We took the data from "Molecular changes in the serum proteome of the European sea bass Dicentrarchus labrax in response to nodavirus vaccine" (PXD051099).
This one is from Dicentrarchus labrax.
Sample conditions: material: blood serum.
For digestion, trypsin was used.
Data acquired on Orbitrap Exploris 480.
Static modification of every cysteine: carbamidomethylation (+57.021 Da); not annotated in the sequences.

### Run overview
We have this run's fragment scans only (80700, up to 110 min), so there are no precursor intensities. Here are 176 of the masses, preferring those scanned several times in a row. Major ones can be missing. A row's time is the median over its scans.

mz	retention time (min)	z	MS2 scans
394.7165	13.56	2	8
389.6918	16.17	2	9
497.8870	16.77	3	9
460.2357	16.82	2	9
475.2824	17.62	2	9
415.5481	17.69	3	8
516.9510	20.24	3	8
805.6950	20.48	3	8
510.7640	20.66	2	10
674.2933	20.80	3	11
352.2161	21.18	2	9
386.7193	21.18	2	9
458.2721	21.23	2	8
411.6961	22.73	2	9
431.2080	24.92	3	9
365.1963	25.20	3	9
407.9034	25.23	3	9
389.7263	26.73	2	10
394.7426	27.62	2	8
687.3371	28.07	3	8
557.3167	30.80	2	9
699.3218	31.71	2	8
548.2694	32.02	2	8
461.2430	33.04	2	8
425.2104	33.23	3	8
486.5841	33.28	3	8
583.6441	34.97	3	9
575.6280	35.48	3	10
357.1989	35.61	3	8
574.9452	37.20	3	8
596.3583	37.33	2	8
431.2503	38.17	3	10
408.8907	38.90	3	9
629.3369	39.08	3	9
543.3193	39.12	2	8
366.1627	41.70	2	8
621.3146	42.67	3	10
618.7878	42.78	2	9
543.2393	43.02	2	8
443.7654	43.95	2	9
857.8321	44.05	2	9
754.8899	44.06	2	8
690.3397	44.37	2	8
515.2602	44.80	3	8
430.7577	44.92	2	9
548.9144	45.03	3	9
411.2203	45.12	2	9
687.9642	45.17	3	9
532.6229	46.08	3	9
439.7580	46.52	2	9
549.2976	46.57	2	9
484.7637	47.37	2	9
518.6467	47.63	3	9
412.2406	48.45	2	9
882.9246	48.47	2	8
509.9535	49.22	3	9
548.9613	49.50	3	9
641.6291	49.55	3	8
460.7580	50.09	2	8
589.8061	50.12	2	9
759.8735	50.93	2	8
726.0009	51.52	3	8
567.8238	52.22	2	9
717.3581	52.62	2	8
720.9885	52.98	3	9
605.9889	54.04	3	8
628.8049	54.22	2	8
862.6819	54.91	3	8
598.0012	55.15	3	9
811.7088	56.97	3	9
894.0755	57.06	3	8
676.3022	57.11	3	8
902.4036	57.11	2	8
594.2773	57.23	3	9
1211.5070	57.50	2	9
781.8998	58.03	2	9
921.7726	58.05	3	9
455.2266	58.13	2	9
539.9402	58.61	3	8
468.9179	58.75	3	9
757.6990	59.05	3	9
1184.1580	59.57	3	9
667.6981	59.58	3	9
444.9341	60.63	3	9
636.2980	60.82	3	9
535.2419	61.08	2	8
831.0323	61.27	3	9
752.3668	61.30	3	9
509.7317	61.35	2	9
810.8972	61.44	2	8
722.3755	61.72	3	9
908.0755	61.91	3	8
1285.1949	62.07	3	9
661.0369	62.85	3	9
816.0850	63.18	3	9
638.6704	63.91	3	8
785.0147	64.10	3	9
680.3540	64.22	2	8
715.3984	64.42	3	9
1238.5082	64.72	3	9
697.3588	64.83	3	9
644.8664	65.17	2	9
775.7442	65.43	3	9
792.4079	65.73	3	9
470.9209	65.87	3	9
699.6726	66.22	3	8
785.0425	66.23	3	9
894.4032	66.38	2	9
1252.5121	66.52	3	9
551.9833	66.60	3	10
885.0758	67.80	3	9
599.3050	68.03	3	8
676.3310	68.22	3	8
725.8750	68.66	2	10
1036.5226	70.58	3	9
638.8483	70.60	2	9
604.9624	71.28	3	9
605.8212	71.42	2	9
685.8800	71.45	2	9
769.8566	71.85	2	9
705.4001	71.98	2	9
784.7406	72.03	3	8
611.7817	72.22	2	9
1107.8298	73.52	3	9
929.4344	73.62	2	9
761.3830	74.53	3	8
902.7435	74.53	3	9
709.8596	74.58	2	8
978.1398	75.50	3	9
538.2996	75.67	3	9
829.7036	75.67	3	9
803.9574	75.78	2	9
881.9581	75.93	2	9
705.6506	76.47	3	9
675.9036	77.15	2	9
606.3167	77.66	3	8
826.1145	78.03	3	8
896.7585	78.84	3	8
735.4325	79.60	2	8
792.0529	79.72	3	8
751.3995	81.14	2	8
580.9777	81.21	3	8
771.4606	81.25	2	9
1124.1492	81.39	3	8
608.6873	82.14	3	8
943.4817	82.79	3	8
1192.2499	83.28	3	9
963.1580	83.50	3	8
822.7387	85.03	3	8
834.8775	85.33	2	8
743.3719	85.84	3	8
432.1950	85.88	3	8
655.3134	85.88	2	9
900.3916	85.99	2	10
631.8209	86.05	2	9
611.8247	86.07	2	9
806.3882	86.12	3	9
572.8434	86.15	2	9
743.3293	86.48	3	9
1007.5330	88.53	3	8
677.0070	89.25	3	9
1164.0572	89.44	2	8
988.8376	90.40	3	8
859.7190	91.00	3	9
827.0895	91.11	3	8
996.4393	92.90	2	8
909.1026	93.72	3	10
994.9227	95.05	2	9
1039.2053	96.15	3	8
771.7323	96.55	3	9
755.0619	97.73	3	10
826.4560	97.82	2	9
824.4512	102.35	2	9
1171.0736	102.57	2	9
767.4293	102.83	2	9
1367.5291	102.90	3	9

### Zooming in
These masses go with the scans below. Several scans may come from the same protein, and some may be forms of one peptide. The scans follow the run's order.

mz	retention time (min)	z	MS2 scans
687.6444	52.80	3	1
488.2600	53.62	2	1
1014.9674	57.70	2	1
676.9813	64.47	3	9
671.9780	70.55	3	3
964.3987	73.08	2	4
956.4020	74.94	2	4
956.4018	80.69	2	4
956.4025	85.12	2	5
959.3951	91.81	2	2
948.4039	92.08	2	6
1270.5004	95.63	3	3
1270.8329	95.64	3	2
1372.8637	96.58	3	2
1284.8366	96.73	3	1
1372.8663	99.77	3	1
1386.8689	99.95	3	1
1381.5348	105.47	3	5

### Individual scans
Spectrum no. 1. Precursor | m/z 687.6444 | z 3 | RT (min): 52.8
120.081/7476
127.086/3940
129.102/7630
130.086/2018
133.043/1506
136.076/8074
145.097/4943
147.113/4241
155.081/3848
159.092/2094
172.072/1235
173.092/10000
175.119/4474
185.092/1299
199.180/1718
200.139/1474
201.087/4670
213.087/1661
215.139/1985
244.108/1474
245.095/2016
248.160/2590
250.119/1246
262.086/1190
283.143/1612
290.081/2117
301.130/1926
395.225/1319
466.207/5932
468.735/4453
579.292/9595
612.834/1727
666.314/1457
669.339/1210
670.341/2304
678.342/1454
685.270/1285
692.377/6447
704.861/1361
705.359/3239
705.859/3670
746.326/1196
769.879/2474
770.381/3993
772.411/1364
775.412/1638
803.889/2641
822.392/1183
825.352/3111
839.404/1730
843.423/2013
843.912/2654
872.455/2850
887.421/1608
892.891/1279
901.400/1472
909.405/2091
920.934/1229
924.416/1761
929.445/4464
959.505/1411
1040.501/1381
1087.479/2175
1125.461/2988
Explained peaks: 175.119: y1 +R, 466.207: y4 +AM[Dioxidation]G, 579.292: y5 +L, 692.377: y6 +I, 839.404: y7 +M[Oxidation], 468.735: y8++ +P, 155.081: b2 +GP, 283.143: b3 +Q, 746.326: b6 +YYH, 1125.461: b9 +YES, 775.412: y7-CH4SO, 822.392: y7-NH3, 127.086: a2, 666.314: p-CH4SO+++, 136.076: imm(Y)
Call: GPQYYHYESPM[Oxidation]ILAM[Dioxidation]GR, probability 85%
From: Hemopexin (hpxb, A0A8C4HWD1)

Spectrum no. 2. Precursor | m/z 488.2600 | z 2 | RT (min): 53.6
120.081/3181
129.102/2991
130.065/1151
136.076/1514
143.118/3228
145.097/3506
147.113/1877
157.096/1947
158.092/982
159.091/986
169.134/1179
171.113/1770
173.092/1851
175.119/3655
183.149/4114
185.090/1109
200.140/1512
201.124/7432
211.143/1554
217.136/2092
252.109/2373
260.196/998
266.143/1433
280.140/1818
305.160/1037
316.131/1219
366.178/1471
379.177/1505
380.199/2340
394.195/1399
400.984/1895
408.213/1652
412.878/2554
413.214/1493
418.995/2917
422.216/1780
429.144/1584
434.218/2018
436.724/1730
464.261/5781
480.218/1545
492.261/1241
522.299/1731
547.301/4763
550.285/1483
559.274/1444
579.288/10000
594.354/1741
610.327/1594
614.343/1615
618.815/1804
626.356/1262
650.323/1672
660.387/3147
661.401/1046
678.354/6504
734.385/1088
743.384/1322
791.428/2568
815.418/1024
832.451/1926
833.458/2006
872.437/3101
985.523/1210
Explained peaks: 175.119: y1 +R, 434.218: y4 +AMG, 547.301: y5 +L, 660.387: y6 +I, 791.428: y7 +M, 185.090: b2 +SP, 316.131: b3 +M, 158.092: y1-NH3, 157.096: a2
Call: SPMILAMGR, probability 85%
From: Hemopexin (hpxb, A0A8C4HWD1)

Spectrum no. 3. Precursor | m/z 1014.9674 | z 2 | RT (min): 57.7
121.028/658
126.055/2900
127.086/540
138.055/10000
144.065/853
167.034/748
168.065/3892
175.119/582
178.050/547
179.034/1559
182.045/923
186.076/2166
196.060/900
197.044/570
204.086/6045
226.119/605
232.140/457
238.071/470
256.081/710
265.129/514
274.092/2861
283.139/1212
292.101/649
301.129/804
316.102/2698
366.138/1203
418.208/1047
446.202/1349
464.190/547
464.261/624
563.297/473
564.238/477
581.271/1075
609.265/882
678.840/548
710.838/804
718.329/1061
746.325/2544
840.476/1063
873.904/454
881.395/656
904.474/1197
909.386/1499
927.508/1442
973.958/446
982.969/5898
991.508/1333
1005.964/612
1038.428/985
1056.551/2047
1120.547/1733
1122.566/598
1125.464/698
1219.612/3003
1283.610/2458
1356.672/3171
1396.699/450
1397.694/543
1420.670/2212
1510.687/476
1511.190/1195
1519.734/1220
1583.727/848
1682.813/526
Relative to scan 1, this peptide measures about 31.99 Da lighter. Recurring here: that scan's b3, b6, b9 and y1.
Explained peaks: 175.119: y1 +R, 232.140: y2 +G, 563.297: y5 +LAM[Oxidation], 904.474: y8 +PMI, 991.508: y9 +S, 1120.547: y10 +E, 1283.610: y11 +Y, 1420.670: y12 +H, 710.838: y12++, 1583.727: y13 +Y, 873.904: y14++ +Y, 283.139: b3 +GPQ, 446.202: b4 +Y, 609.265: b5 +Y, 746.325: b6 +H, 909.386: b7 +Y, 1038.428: b8 +E, 1125.464: b9 +S, 840.476: y8-CH4SO, 927.508: y9-CH4SO, 1056.551: y10-CH4SO, 1219.612: y11-CH4SO, 1356.672: y12-CH4SO, 678.840: y12-CH4SO++, 1519.734: y13-CH4SO, 265.129: b3-H2O, 127.086: a2, 418.208: a4, 581.271: a5, 718.329: a6, 881.395: a7, 982.969: p-CH4SO++, 1005.964: p-H2O++, 464.190: internal YYH
Call: GPQYYHYESPMILAM[Oxidation]GR, probability 95%
From: Hemopexin (hpxb, A0A8C4HWD1)

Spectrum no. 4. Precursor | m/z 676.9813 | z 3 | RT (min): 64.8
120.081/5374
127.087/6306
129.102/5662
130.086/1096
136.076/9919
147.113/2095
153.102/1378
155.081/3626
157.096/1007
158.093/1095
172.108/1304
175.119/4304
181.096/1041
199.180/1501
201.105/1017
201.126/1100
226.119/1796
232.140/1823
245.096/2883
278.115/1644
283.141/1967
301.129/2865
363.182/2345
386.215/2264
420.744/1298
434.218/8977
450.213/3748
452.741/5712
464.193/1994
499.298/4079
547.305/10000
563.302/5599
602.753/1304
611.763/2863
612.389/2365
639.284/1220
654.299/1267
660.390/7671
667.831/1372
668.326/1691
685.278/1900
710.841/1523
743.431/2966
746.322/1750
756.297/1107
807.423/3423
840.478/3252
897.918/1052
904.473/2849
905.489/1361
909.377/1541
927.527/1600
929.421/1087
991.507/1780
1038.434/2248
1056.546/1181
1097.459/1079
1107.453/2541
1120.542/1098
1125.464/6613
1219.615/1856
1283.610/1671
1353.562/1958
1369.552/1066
Same neutral mass as scan 3, in a different charge state, but 7 min later. A modification may sit on another residue here, which would move the fragments between the two sites. The peaks in common include that scan's b9, y1, y2, y8, y9, y10, y11 and y12++.
Explained peaks: 175.119: y1 +R, 232.140: y2 +G, 363.182: y3 +M, 434.218: y4 +A, 547.305: y5 +L, 660.390: y6 +I, 807.423: y7 +M[Oxidation], 904.473: y8 +P, 452.741: y8++, 991.507: y9 +S, 1120.542: y10 +E, 1283.610: y11 +Y, 710.841: y12++ +H, 155.081: b2 +GP, 283.141: b3 +Q, 746.322: b6 +YYH, 1038.434: b8 +YE, 1125.464: b9 +S, 611.763: b10++ +P, 1369.552: b11 +M[Oxidation], 685.278: b11++, 158.093: y1-NH3, 840.478: y8-CH4SO, 420.744: y8-CH4SO++, 1056.546: y10-CH4SO, 1219.615: y11-CH4SO, 929.421: y15-NH3++, 1107.453: b9-H2O, 602.753: b10-H2O++, 127.087: a2, 226.119: internal PQ, 245.096: internal PM[Oxidation], 301.129: internal YH, 464.193: internal YYH, 136.076: imm(Y)
Call: GPQYYHYESPM[Oxidation]ILAMGR, probability 99%
From: Hemopexin (hpxb, A0A8C4HWD1)

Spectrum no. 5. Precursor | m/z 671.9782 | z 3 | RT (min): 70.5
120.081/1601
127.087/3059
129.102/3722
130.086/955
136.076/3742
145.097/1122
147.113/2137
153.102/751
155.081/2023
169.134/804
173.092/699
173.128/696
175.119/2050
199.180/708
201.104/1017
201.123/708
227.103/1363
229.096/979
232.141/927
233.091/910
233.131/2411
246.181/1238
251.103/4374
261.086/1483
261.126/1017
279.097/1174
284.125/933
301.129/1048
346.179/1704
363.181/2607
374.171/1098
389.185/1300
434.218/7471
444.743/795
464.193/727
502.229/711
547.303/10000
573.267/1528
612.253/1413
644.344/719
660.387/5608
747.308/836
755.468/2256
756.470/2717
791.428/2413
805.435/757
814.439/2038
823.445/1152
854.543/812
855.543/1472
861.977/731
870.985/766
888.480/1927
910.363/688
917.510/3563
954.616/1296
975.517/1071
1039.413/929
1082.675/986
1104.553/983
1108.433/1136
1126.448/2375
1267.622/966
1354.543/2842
Relative to scan 4, the neutral mass is about 15.01 Da lighter. The peaks in common include that scan's b2, y1, y2, y3, y4, y5 and y6. Shifted by that mass: scan 4's b11 to 1354.543.
Explained peaks: 175.119: y1 +R, 232.141: y2 +G, 363.181: y3 +M, 434.218: y4 +A, 547.303: y5 +L, 660.387: y6 +I, 791.428: y7 +M, 888.480: y8 +P, 444.743: y8++, 975.517: y9 +S, 1104.553: y10 +E, 1267.622: y11 +Y, 155.081: b2 +GP, 284.125: b3 +Q[Deamidated], 747.308: b6 +YYH, 1039.413: b8 +YE, 1126.448: b9 +S, 612.253: b10++ +P, 1354.543: b11 +M, 1108.433: b9-H2O, 127.087: a2, 227.103: internal PQ[Deamidated], 301.129: internal YH, 464.193: internal YYH, 136.076: imm(Y)
Call: GPQ[Deamidated]YYHYESPMILAMGR, probability 98%
From: Hemopexin (hpxb, A0A8C4HWD1)

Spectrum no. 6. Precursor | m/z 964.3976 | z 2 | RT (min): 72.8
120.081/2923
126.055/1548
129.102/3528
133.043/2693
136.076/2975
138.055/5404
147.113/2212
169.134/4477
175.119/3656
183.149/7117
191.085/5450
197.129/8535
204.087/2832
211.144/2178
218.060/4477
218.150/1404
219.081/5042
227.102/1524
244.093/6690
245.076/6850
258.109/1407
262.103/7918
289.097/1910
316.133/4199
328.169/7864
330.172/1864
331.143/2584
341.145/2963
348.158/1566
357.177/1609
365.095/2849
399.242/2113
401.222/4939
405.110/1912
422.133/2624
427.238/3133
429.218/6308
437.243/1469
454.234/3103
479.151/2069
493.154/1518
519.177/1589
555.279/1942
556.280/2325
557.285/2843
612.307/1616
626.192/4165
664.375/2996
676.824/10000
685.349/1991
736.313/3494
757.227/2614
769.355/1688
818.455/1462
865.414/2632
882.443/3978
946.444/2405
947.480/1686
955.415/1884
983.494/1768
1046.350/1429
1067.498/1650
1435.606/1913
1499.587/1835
Explained peaks: 262.103: y2 +QD, 422.133: y3 +C, 479.151: y4 +G, 626.192: y5 +M[Oxidation], 757.227: y6 +M, 1046.350: y9 +TST, 1499.587: y13, 219.081: b2 +M[Oxidation]A, 316.133: b3 +P, 429.218: b4 +L, 769.355: b7 +PEN, 882.443: b8 +I, 983.494: b9 +T, 244.093: y2-H2O, 245.076: y2-NH3, 405.110: y3-NH3, 865.414: b8-NH3, 191.085: a2, 401.222: a4, 341.145: internal PEN, 357.177: internal ENI, 365.095: internal M[Oxidation]GC, 437.243: internal PLPE, 493.154: internal M[Oxidation]GCQ, 555.279: internal PENIT, 133.043: imm(C(cam))
Call: M[Oxidation]APLPENITSTMM[Oxidation]GCQD, probability 95%
From: Hemopexin (hpxb, A0A8C4HWD1)

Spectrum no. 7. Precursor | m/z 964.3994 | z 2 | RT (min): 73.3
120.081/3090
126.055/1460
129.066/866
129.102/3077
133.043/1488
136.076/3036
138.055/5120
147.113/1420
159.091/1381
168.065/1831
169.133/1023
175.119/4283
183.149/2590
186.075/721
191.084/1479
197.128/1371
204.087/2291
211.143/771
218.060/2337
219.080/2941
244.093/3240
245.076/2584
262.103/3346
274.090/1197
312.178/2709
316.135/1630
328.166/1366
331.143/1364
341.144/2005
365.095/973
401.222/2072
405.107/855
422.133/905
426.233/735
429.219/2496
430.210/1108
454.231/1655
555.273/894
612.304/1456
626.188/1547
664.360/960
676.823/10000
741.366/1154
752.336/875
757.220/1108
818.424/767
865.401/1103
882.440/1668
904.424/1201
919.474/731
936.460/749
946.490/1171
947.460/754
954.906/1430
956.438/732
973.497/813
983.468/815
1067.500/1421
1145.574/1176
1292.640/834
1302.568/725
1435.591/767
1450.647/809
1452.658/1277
Same precursor as scan 6. Recurring here: scan 6's b2, b3, b4, b8, y2, y3, y5 and y6.
Explained peaks: 262.103: y2 +QD, 422.133: y3 +C, 626.188: y5 +M[Oxidation]G, 757.220: y6 +M, 219.080: b2 +M[Oxidation]A, 316.135: b3 +P, 429.219: b4 +L, 882.440: b8, 983.468: b9 +T, 244.093: y2-H2O, 245.076: y2-NH3, 405.107: y3-NH3, 1435.591: y13-CH4SO, 752.336: b7-NH3, 865.401: b8-NH3, 191.084: a2, 401.222: a4, 341.144: internal PEN, 365.095: internal M[Oxidation]GC, 454.231: internal LPEN, 555.273: internal PENIT, 133.043: imm(C(cam))
Call: M[Oxidation]APLPENITSTMM[Oxidation]GCQD, probability 90% or M[Oxidation]APLPENITSTM[Oxidation]MGCQD, probability 10%
The doubt is over which residue is modified.
From: Hemopexin (hpxb, A0A8C4HWD1)

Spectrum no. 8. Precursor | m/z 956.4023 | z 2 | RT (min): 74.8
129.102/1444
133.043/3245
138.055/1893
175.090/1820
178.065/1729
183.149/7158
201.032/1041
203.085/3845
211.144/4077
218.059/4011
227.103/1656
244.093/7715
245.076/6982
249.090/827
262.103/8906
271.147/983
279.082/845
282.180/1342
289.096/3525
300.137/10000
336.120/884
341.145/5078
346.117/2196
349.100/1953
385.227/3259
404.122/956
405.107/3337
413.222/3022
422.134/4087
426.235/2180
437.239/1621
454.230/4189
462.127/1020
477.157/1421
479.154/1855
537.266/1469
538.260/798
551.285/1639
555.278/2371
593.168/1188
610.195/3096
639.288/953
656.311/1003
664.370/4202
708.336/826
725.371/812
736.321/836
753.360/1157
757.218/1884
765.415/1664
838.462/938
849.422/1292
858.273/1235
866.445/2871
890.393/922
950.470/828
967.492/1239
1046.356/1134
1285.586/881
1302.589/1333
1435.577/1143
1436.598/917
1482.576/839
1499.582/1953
Against scan 6, the neutral mass is about 15.99 Da lighter. The peaks in common include scan 6's y2, y3, y4, y9 and y13. Moved by the same mass: scan 6's b2 to 203.085, b3 to 300.137, b4 to 413.222, b7 to 753.360, b8 to 866.445.
Explained peaks: 262.103: y2 +QD, 422.134: y3 +C, 479.154: y4 +G, 610.195: y5 +M, 858.273: y7 +TM[Oxidation], 1046.356: y9 +TS, 1499.582: y13, 203.085: b2 +MA, 300.137: b3 +P, 413.222: b4 +L, 753.360: b7 +PEN, 866.445: b8 +I, 967.492: b9 +T, 244.093: y2-H2O, 245.076: y2-NH3, 404.122: y3-H2O, 405.107: y3-NH3, 462.127: y4-NH3, 593.168: y5-NH3, 1435.577: y13-CH4SO, 849.422: b8-NH3, 950.470: b9-NH3, 1285.586: b12-NH3, 175.090: a2, 385.227: a4, 183.149: internal PL-CO, 211.144: internal PL, 218.059: internal GC, 227.103: internal PE, 249.090: internal TM[Oxidation], 279.082: internal M[Oxidation]M, 282.180: internal APL, 289.096: internal CQ, 336.120: internal STM[Oxidation], 341.145: internal PEN, 346.117: internal GCQ, 349.100: internal MGC, 437.239: internal PLPE, 454.230: internal LPEN, 477.157: internal MGCQ, 551.285: internal PLPEN, 555.278: internal PENIT, 664.370: internal PLPENI, 133.043: imm(C(cam))
Call: MAPLPENITSTM[Oxidation]MGCQD, probability 99%
From: Hemopexin (hpxb, A0A8C4HWD1)

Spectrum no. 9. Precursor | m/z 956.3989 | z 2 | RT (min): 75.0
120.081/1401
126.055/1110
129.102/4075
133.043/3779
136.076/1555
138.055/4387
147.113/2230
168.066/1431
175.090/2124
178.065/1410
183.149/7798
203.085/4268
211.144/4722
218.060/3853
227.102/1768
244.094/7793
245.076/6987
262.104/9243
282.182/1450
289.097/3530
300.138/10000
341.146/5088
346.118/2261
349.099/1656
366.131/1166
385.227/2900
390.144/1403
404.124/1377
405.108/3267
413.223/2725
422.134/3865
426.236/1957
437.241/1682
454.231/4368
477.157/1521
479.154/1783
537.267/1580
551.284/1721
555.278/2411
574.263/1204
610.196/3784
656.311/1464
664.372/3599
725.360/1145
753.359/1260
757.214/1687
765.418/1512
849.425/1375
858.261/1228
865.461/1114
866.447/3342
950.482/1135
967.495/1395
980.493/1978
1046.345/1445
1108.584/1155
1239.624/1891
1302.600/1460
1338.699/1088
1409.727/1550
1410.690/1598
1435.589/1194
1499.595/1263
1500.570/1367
The same precursor as scan 8 and at about the same time. The peaks in common include scan 8's b7, b8, b9, y2, y3, y4, y5 and y13.
Explained peaks: 262.104: y2 +QD, 422.134: y3 +C, 479.154: y4 +G, 610.196: y5 +M, 1499.595: y13, 203.085: b2 +MA, 300.138: b3 +P, 413.223: b4 +L, 753.359: b7 +PEN, 866.447: b8 +I, 967.495: b9 +T, 1302.600: b12 +STM[Oxidation], 244.094: y2-H2O, 245.076: y2-NH3, 404.124: y3-H2O, 405.108: y3-NH3, 1435.589: y13-CH4SO, 849.425: b8-NH3, 175.090: a2, 385.227: a4, 183.149: internal PL-CO, 211.144: internal PL, 218.060: internal GC, 227.102: internal PE, 282.182: internal APL, 289.097: internal CQ, 341.146: internal PEN, 346.118: internal GCQ, 349.099: internal MGC, 437.241: internal PLPE, 454.231: internal LPEN, 477.157: internal MGCQ, 551.284: internal PLPEN, 555.278: internal PENIT, 133.043: imm(C(cam))
Call: MAPLPENITSTM[Oxidation]MGCQD, probability 99%
From: Hemopexin (hpxb, A0A8C4HWD1)

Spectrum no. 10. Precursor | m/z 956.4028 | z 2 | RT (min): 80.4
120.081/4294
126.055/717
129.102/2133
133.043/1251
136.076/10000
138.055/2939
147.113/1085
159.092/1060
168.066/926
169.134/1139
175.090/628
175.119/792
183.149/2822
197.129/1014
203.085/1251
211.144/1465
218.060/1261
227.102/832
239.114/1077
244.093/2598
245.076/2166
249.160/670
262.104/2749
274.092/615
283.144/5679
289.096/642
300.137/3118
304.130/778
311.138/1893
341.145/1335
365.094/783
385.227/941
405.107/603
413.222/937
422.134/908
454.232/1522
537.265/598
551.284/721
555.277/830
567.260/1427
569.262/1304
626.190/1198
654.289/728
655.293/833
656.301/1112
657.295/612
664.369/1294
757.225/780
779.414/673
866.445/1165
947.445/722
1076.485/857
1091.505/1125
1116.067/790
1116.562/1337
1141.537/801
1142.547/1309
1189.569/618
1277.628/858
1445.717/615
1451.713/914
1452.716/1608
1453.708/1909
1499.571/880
The same precursor as scan 8, but 6 min later. A modification may sit on another residue here, which would move the fragments between the two sites. The peaks in common include scan 8's b2, b3, b4, b8, y2, y3 and y13.
Explained peaks: 262.104: y2 +QD, 422.134: y3 +C, 626.190: y5 +M[Oxidation]G, 757.225: y6 +M, 1499.571: y13, 203.085: b2 +MA, 300.137: b3 +P, 413.222: b4 +L, 866.445: b8, 244.093: y2-H2O, 245.076: y2-NH3, 405.107: y3-NH3, 175.090: a2, 385.227: a4, 341.145: internal PEN, 365.094: internal M[Oxidation]GC, 454.232: internal LPEN, 551.284: internal PLPEN, 555.277: internal PENIT, 664.369: internal PLPENI, 133.043: imm(C(cam))
Call: MAPLPENITSTMM[Oxidation]GCQD, probability 90% or MAPLPENITSTM[Oxidation]MGCQD, probability 10%
The doubt is over which residue is modified.
From: Hemopexin (hpxb, A0A8C4HWD1)

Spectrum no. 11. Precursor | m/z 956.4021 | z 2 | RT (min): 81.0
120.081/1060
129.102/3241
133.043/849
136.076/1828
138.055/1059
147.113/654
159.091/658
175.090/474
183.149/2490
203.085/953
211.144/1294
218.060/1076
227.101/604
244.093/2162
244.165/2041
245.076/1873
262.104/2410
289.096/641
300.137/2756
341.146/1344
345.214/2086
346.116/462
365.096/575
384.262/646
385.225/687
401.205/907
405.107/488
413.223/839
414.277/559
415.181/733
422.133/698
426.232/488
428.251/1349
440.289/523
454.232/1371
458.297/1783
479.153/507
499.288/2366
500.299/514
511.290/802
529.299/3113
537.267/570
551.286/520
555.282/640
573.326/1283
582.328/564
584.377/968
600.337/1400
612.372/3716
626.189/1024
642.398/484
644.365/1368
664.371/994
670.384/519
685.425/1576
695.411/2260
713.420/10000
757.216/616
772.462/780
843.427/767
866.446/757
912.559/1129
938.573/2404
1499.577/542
The same precursor as scan 8, but 6 min later. A modification may sit on another residue here, which would move the fragments between the two sites. Recurring here: scan 8's b2, b3, b4, b8, y2, y3, y4 and y13.
Explained peaks: 262.104: y2 +QD, 422.133: y3 +C, 479.153: y4 +G, 626.189: y5 +M[Oxidation], 1499.577: y13, 203.085: b2 +MA, 300.137: b3 +P, 413.223: b4 +L, 866.446: b8, 244.093: y2-H2O, 245.076: y2-NH3, 405.107: y3-NH3, 175.090: a2, 385.225: a4, 133.043: imm(C(cam))
Call: MAPLPENITSTMM[Oxidation]GCQD, probability 90% or MAPLPENITSTM[Oxidation]MGCQD, probability 10%
The doubt is over which residue is modified.
From: Hemopexin (hpxb, A0A8C4HWD1)

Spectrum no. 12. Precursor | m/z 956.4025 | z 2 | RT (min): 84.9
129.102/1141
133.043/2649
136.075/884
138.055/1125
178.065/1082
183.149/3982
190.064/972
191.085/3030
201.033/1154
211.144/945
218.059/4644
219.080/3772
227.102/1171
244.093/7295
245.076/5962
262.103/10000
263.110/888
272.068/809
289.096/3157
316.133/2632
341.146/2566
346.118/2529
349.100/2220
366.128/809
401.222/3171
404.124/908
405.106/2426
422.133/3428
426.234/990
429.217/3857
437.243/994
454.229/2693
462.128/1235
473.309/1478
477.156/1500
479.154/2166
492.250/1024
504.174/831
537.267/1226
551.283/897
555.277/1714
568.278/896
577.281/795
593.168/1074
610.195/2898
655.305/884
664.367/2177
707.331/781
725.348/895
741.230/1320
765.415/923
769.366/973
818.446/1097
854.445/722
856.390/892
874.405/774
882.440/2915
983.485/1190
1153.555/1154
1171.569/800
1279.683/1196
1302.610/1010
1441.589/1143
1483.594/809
The same precursor as scan 8, but 10 min later. A modification may sit on another residue here, which would move the fragments between the two sites. Recurring here: scan 8's y2, y3, y4 and y5.
Explained peaks: 262.103: y2 +QD, 422.133: y3 +C, 479.154: y4 +G, 610.195: y5 +M, 741.230: y6 +M, 1483.594: y13, 219.080: b2 +M[Oxidation]A, 316.133: b3 +P, 429.217: b4 +L, 655.305: b6 +PE, 769.366: b7 +N, 882.440: b8 +I, 983.485: b9 +T, 1171.569: b11 +ST, 1302.610: b12 +M, 244.093: y2-H2O, 245.076: y2-NH3, 404.124: y3-H2O, 405.106: y3-NH3, 462.128: y4-NH3, 593.168: y5-NH3, 818.446: b8-CH4SO, 1153.555: b11-H2O, 191.085: a2, 401.222: a4, 854.445: a8, 183.149: internal PL-CO, 190.064: internal GC-CO, 211.144: internal PL, 218.059: internal GC, 227.102: internal PE, 289.096: internal CQ, 341.146: internal PEN, 346.118: internal GCQ, 349.100: internal MGC, 454.229: internal LPEN, 477.156: internal MGCQ, 551.283: internal PLPEN, 555.277: internal PENIT, 664.367: internal PLPENI, 133.043: imm(C(cam))
Call: M[Oxidation]APLPENITSTMMGCQD, probability 99%
From: Hemopexin (hpxb, A0A8C4HWD1)

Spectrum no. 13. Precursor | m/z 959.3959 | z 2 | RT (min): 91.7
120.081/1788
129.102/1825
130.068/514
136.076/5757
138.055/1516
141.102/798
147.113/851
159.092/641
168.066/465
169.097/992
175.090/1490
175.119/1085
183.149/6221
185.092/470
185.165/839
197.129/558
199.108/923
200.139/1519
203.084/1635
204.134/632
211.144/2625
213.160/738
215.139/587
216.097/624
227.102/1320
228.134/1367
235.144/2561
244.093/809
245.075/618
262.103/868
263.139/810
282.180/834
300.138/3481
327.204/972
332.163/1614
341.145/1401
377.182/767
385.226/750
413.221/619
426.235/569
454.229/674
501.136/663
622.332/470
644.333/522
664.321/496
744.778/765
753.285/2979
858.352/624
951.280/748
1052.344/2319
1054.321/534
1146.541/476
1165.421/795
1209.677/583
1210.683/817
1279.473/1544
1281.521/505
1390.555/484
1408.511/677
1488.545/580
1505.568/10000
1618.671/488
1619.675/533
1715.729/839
Compared with scan 10, the neutral mass is about 5.99 Da heavier. Shared peaks include that scan's b2, b3 and b4. Moved by the same mass: that scan's y13 to 1505.568.
Explained peaks: 501.136: y4, 1052.344: y9, 1165.421: y10 +I, 1279.473: y11 +N, 1408.511: y12 +E, 1505.568: y13 +P, 203.084: b2 +MA, 300.138: b3 +P, 413.221: b4 +L, 1488.545: y13-NH3, 175.090: a2, 385.226: a4, 282.180: internal APL, 341.145: internal PEN, 454.229: internal LPEN
Call: MAPLPENITSTMMGCQD with a sodium ion in place of a proton (+21.982 Da) (unlocalised), probability 90%
From: Hemopexin (hpxb, A0A8C4HWD1)

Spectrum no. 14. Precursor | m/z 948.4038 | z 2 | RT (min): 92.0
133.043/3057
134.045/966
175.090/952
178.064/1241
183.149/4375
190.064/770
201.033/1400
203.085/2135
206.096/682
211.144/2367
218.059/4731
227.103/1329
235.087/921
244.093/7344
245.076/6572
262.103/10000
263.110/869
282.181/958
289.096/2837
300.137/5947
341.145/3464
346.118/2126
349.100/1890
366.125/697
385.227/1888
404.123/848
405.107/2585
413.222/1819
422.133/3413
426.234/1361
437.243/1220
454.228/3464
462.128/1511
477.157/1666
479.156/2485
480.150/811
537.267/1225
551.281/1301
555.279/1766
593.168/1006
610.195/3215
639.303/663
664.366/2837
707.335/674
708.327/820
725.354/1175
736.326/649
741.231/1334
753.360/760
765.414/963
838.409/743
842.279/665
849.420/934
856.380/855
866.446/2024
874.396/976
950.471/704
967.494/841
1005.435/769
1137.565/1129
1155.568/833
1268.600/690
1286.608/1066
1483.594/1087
Against scan 9, the neutral mass is about 15.99 Da lighter. Recurring here: scan 9's b4, b7, b8, b9, y2, y3, y4 and y5. Moved by the same mass: that scan's b12 to 1286.608, y13 to 1483.594.
Explained peaks: 134.045: y1 +D, 262.103: y2 +Q, 422.133: y3 +C, 479.156: y4 +G, 610.195: y5 +M, 741.231: y6 +M, 842.279: y7 +T, 1483.594: y13, 203.085: b2 +MA, 300.137: b3 +P, 413.222: b4 +L, 753.360: b7 +PEN, 866.446: b8 +I, 967.494: b9 +T, 1155.568: b11 +ST, 1286.608: b12 +M, 244.093: y2-H2O, 245.076: y2-NH3, 404.123: y3-H2O, 405.107: y3-NH3, 462.128: y4-NH3, 593.168: y5-NH3, 736.326: b7-NH3, 849.420: b8-NH3, 950.471: b9-NH3, 1137.565: b11-H2O, 1268.600: b12-H2O, 175.090: a2, 385.227: a4, 183.149: internal PL-CO, 190.064: internal GC-CO, 211.144: internal PL, 218.059: internal GC, 227.103: internal PE, 282.181: internal APL, 289.096: internal CQ, 341.145: internal PEN, 346.118: internal GCQ, 349.100: internal MGC, 454.228: internal LPEN, 477.157: internal MGCQ, 551.281: internal PLPEN, 555.279: internal PENIT, 664.366: internal PLPENI, 133.043: imm(C(cam))
Call: MAPLPENITSTMMGCQD, probability 99%
From: Hemopexin (hpxb, A0A8C4HWD1)

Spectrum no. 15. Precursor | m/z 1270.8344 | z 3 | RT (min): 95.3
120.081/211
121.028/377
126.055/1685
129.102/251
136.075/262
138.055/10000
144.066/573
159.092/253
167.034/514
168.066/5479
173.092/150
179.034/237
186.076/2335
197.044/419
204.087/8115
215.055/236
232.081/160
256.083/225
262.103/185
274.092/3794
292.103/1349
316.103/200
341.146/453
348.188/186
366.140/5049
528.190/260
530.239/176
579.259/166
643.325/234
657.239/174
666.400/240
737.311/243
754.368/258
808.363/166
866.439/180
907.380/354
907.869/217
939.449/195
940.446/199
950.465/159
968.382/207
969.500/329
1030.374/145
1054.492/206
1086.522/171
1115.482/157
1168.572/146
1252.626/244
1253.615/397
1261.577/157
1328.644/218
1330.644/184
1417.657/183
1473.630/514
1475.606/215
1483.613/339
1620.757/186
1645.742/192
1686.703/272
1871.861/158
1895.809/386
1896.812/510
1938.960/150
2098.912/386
Explained peaks: 262.103: y2 +QD, 1030.374: y9, 1483.613: y13, 866.439: b8, 1417.657: b13, 950.465: b9-NH3, 138.055: HexNAc fragment oxonium, 144.066: HexNAc fragment oxonium, 168.066: HexNAc-2H2O oxonium, 186.076: HexNAc-H2O oxonium, 204.087: HexNAc oxonium, 274.092: NeuAc-H2O oxonium, 292.103: NeuAc oxonium, 366.140: HexHexNAc oxonium, 528.190: Hex2HexNAc oxonium, 657.239: HexHexNAcNeuAc oxonium, 1895.809: Y0, 2098.912: Y1, 341.146: internal PEN, 1896.812: Y0 isotope
Call: MAPLPEN[Glycan:HexNAc4Hex5NeuAc1]ITSTMMGCQD with an M+1 precursor, probability 90%
From: Hemopexin (hpxb, A0A8C4HWD1)

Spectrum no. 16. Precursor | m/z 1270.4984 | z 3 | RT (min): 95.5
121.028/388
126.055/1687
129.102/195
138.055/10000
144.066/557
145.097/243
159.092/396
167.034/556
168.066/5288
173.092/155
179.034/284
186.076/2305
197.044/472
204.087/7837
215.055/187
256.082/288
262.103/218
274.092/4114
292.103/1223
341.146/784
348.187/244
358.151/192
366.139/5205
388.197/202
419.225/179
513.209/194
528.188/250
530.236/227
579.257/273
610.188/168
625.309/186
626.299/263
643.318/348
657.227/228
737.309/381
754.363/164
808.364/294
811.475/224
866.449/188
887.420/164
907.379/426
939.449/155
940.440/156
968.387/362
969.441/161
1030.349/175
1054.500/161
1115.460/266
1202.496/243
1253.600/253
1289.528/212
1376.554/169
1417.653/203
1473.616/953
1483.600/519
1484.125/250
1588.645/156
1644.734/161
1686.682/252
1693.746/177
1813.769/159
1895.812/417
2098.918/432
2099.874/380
Explained peaks: 262.103: y2 +QD, 610.188: y5 +MGC, 1030.349: y9, 1483.600: y13, 1693.746: y15 +PL, 866.449: b8, 1417.653: b13, 138.055: HexNAc fragment oxonium, 144.066: HexNAc fragment oxonium, 168.066: HexNAc-2H2O oxonium, 186.076: HexNAc-H2O oxonium, 204.087: HexNAc oxonium, 274.092: NeuAc-H2O oxonium, 292.103: NeuAc oxonium, 366.139: HexHexNAc oxonium, 528.188: Hex2HexNAc oxonium, 657.227: HexHexNAcNeuAc oxonium, 1895.812: Y0, 2098.918: Y1, 341.146: internal PEN
Call: MAPLPEN[Glycan:HexNAc4Hex5NeuAc1]ITSTMMGCQD, probability 90%
From: Hemopexin (hpxb, A0A8C4HWD1)

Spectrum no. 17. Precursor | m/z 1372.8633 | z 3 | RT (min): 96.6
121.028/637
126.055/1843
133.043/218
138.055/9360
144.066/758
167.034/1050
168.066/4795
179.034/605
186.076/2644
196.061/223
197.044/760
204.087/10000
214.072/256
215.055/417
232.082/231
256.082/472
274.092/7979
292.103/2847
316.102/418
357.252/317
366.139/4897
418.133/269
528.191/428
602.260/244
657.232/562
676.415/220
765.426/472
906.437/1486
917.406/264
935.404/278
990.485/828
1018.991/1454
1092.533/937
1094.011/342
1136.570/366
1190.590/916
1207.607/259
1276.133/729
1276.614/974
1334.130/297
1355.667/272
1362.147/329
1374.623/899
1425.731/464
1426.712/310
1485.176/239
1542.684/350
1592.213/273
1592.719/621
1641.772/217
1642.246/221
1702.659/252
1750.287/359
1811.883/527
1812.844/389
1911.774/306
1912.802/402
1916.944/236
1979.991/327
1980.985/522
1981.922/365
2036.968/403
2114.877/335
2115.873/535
Explained peaks: -
Call: no confident match

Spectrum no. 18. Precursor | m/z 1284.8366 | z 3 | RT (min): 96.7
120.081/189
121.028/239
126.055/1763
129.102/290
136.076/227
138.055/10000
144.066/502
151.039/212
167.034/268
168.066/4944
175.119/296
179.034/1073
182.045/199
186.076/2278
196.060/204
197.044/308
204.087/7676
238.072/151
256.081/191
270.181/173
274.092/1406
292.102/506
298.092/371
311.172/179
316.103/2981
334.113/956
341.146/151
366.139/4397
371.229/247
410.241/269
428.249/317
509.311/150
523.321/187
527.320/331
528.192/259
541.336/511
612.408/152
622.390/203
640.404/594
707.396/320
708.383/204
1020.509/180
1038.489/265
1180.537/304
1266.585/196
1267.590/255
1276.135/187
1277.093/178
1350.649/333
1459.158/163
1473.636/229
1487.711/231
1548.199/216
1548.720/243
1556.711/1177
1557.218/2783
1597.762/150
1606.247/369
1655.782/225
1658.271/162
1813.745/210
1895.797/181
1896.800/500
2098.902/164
Explained peaks: -
Call: no peptide assigned

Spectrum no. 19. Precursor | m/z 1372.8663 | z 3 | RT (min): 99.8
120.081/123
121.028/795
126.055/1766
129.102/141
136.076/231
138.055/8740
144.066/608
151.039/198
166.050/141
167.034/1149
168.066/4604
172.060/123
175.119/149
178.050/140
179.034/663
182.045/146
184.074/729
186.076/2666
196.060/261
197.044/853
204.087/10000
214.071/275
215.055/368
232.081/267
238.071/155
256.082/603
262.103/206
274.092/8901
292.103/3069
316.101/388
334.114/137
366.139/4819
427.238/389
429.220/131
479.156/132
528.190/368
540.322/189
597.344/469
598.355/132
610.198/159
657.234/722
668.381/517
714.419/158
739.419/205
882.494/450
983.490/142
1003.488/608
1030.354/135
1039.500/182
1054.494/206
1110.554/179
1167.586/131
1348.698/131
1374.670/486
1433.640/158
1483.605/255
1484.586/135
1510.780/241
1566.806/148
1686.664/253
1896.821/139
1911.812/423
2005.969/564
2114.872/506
Explained peaks: 262.103: y2 +QD, 479.156: y4 +GC, 610.198: y5 +M, 1030.354: y9, 1483.605: y13, 429.220: b4, 983.490: b9, 1433.640: b13, 138.055: HexNAc fragment oxonium, 144.066: HexNAc fragment oxonium, 168.066: HexNAc-2H2O oxonium, 186.076: HexNAc-H2O oxonium, 204.087: HexNAc oxonium, 274.092: NeuAc-H2O oxonium, 292.103: NeuAc oxonium, 366.139: HexHexNAc oxonium, 528.190: Hex2HexNAc oxonium, 657.234: HexHexNAcNeuAc oxonium, 1911.812: Y0, 2114.872: Y1
Call: M[Oxidation]APLPEN[Glycan:HexNAc4Hex5NeuAc2]ITSTMMGCQD, probability 90%
From: Hemopexin (hpxb, A0A8C4HWD1)

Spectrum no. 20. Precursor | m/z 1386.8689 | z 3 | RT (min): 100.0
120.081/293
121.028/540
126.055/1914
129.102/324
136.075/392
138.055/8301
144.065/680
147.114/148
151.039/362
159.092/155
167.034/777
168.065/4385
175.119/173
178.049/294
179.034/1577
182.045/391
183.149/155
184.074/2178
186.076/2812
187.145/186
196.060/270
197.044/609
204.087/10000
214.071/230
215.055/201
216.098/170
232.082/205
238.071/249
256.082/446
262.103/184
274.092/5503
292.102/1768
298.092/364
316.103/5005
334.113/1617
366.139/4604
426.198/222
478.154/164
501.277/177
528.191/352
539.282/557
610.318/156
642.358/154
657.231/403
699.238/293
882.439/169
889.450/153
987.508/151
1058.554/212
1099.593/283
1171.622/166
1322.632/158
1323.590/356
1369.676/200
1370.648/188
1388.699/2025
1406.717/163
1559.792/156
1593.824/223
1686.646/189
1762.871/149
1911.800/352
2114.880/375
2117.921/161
Explained peaks: -
Call: no peptide assigned

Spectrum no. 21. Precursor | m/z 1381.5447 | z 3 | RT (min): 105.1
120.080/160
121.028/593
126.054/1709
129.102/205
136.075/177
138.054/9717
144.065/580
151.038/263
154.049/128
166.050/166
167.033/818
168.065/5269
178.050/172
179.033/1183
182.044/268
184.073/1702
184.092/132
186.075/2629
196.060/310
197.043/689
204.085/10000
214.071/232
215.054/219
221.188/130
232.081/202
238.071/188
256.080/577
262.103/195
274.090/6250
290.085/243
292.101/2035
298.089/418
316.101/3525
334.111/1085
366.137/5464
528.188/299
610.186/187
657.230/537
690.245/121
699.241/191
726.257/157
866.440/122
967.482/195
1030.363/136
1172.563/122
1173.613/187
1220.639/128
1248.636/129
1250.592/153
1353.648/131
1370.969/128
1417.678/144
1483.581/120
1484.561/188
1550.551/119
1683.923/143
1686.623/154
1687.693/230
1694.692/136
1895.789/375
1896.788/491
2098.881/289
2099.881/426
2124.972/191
Explained peaks: 262.103: y2 +QD, 610.186: y5 +MGC, 1030.363: y9, 1483.581: y13, 866.440: b8, 967.482: b9 +T, 138.054: HexNAc fragment oxonium, 144.065: HexNAc fragment oxonium, 168.065: HexNAc-2H2O oxonium, 186.075: HexNAc-H2O oxonium, 204.085: HexNAc oxonium, 274.090: NeuAc-H2O oxonium, 292.101: NeuAc oxonium, 366.137: HexHexNAc oxonium, 528.188: Hex2HexNAc oxonium, 657.230: HexHexNAcNeuAc oxonium, 1895.789: Y0, 2098.881: Y1, 1896.788: Y0 isotope, 2099.881: Y1 isotope
Call: MAPLPEN[Glycan:HexNAc5Hex4NeuAc2]ITSTMMGCQD with an M+1 precursor, probability 90%
From: Hemopexin (hpxb, A0A8C4HWD1)

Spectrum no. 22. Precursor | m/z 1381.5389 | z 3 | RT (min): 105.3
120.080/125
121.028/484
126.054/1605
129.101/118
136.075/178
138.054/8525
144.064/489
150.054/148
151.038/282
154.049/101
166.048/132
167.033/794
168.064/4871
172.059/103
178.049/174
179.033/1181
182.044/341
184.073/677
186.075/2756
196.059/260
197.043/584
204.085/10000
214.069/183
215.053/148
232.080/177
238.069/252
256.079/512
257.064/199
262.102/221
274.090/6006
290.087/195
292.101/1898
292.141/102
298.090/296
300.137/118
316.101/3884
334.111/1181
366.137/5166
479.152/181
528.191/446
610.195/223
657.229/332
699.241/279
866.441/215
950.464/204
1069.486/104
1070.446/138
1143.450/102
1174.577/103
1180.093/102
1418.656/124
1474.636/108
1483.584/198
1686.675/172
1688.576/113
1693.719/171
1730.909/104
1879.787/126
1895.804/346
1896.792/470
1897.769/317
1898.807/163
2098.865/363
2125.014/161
Explained peaks: 262.102: y2 +QD, 479.152: y4 +GC, 610.195: y5 +M, 1143.450: y10, 1483.584: y13 +PEN, 1693.719: y15 +PL, 300.137: b3 +MAP, 866.441: b8, 950.464: b9-NH3, 138.054: HexNAc fragment oxonium, 144.064: HexNAc fragment oxonium, 168.064: HexNAc-2H2O oxonium, 186.075: HexNAc-H2O oxonium, 204.085: HexNAc oxonium, 274.090: NeuAc-H2O oxonium, 292.101: NeuAc oxonium, 366.137: HexHexNAc oxonium, 528.191: Hex2HexNAc oxonium, 657.229: HexHexNAcNeuAc oxonium, 1895.804: Y0, 2098.865: Y1, 1896.792: Y0 isotope
Call: MAPLPEN[Glycan:HexNAc5Hex4NeuAc2]ITSTMMGCQD with an M+1 precursor, probability 90%
From: Hemopexin (hpxb, A0A8C4HWD1)

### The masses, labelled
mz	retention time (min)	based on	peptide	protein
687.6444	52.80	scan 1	GPQYYHYESPM[Oxidation]ILAM[Dioxidation]GR	hpxb
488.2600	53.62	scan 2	SPMILAMGR	hpxb
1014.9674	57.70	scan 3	GPQYYHYESPMILAM[Oxidation]GR	hpxb
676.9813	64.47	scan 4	GPQYYHYESPM[Oxidation]ILAMGR	hpxb
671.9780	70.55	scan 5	GPQ[Deamidated]YYHYESPMILAMGR	hpxb
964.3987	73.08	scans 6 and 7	M[Oxidation]APLPENITSTMM[Oxidation]GCQD	hpxb
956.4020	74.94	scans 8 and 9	MAPLPENITSTM[Oxidation]MGCQD	hpxb
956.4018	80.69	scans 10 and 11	MAPLPENITSTMM[Oxidation]GCQD (site uncertain)	hpxb
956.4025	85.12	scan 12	M[Oxidation]APLPENITSTMMGCQD	hpxb
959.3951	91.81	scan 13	MAPLPENITSTMMGCQD with a sodium ion in place of a proton (+21.982 Da) (unlocalised)	hpxb
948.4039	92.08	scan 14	MAPLPENITSTMMGCQD	hpxb
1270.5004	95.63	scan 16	MAPLPEN[Glycan:HexNAc4Hex5NeuAc1]ITSTMMGCQD	hpxb
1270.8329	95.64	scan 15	MAPLPEN[Glycan:HexNAc4Hex5NeuAc1]ITSTMMGCQD with an M+1 precursor	hpxb
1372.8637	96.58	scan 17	no label	-
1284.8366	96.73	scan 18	no label	-
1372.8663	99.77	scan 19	M[Oxidation]APLPEN[Glycan:HexNAc4Hex5NeuAc2]ITSTMMGCQD	hpxb
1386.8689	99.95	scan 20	no label	-
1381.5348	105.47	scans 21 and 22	MAPLPEN[Glycan:HexNAc5Hex4NeuAc2]ITSTMMGCQD with an M+1 precursor	hpxb

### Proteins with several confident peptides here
- Scans 1, 2, 3, 4, 5, 6, 7, 8, 9, 10, 11, 12, 13, 14, 15, 16, 19, 21 and 22: 3 peptides of Hemopexin (hpxb, A0A8C4HWD1). These scans cover residues 416-449 of its 449 residues.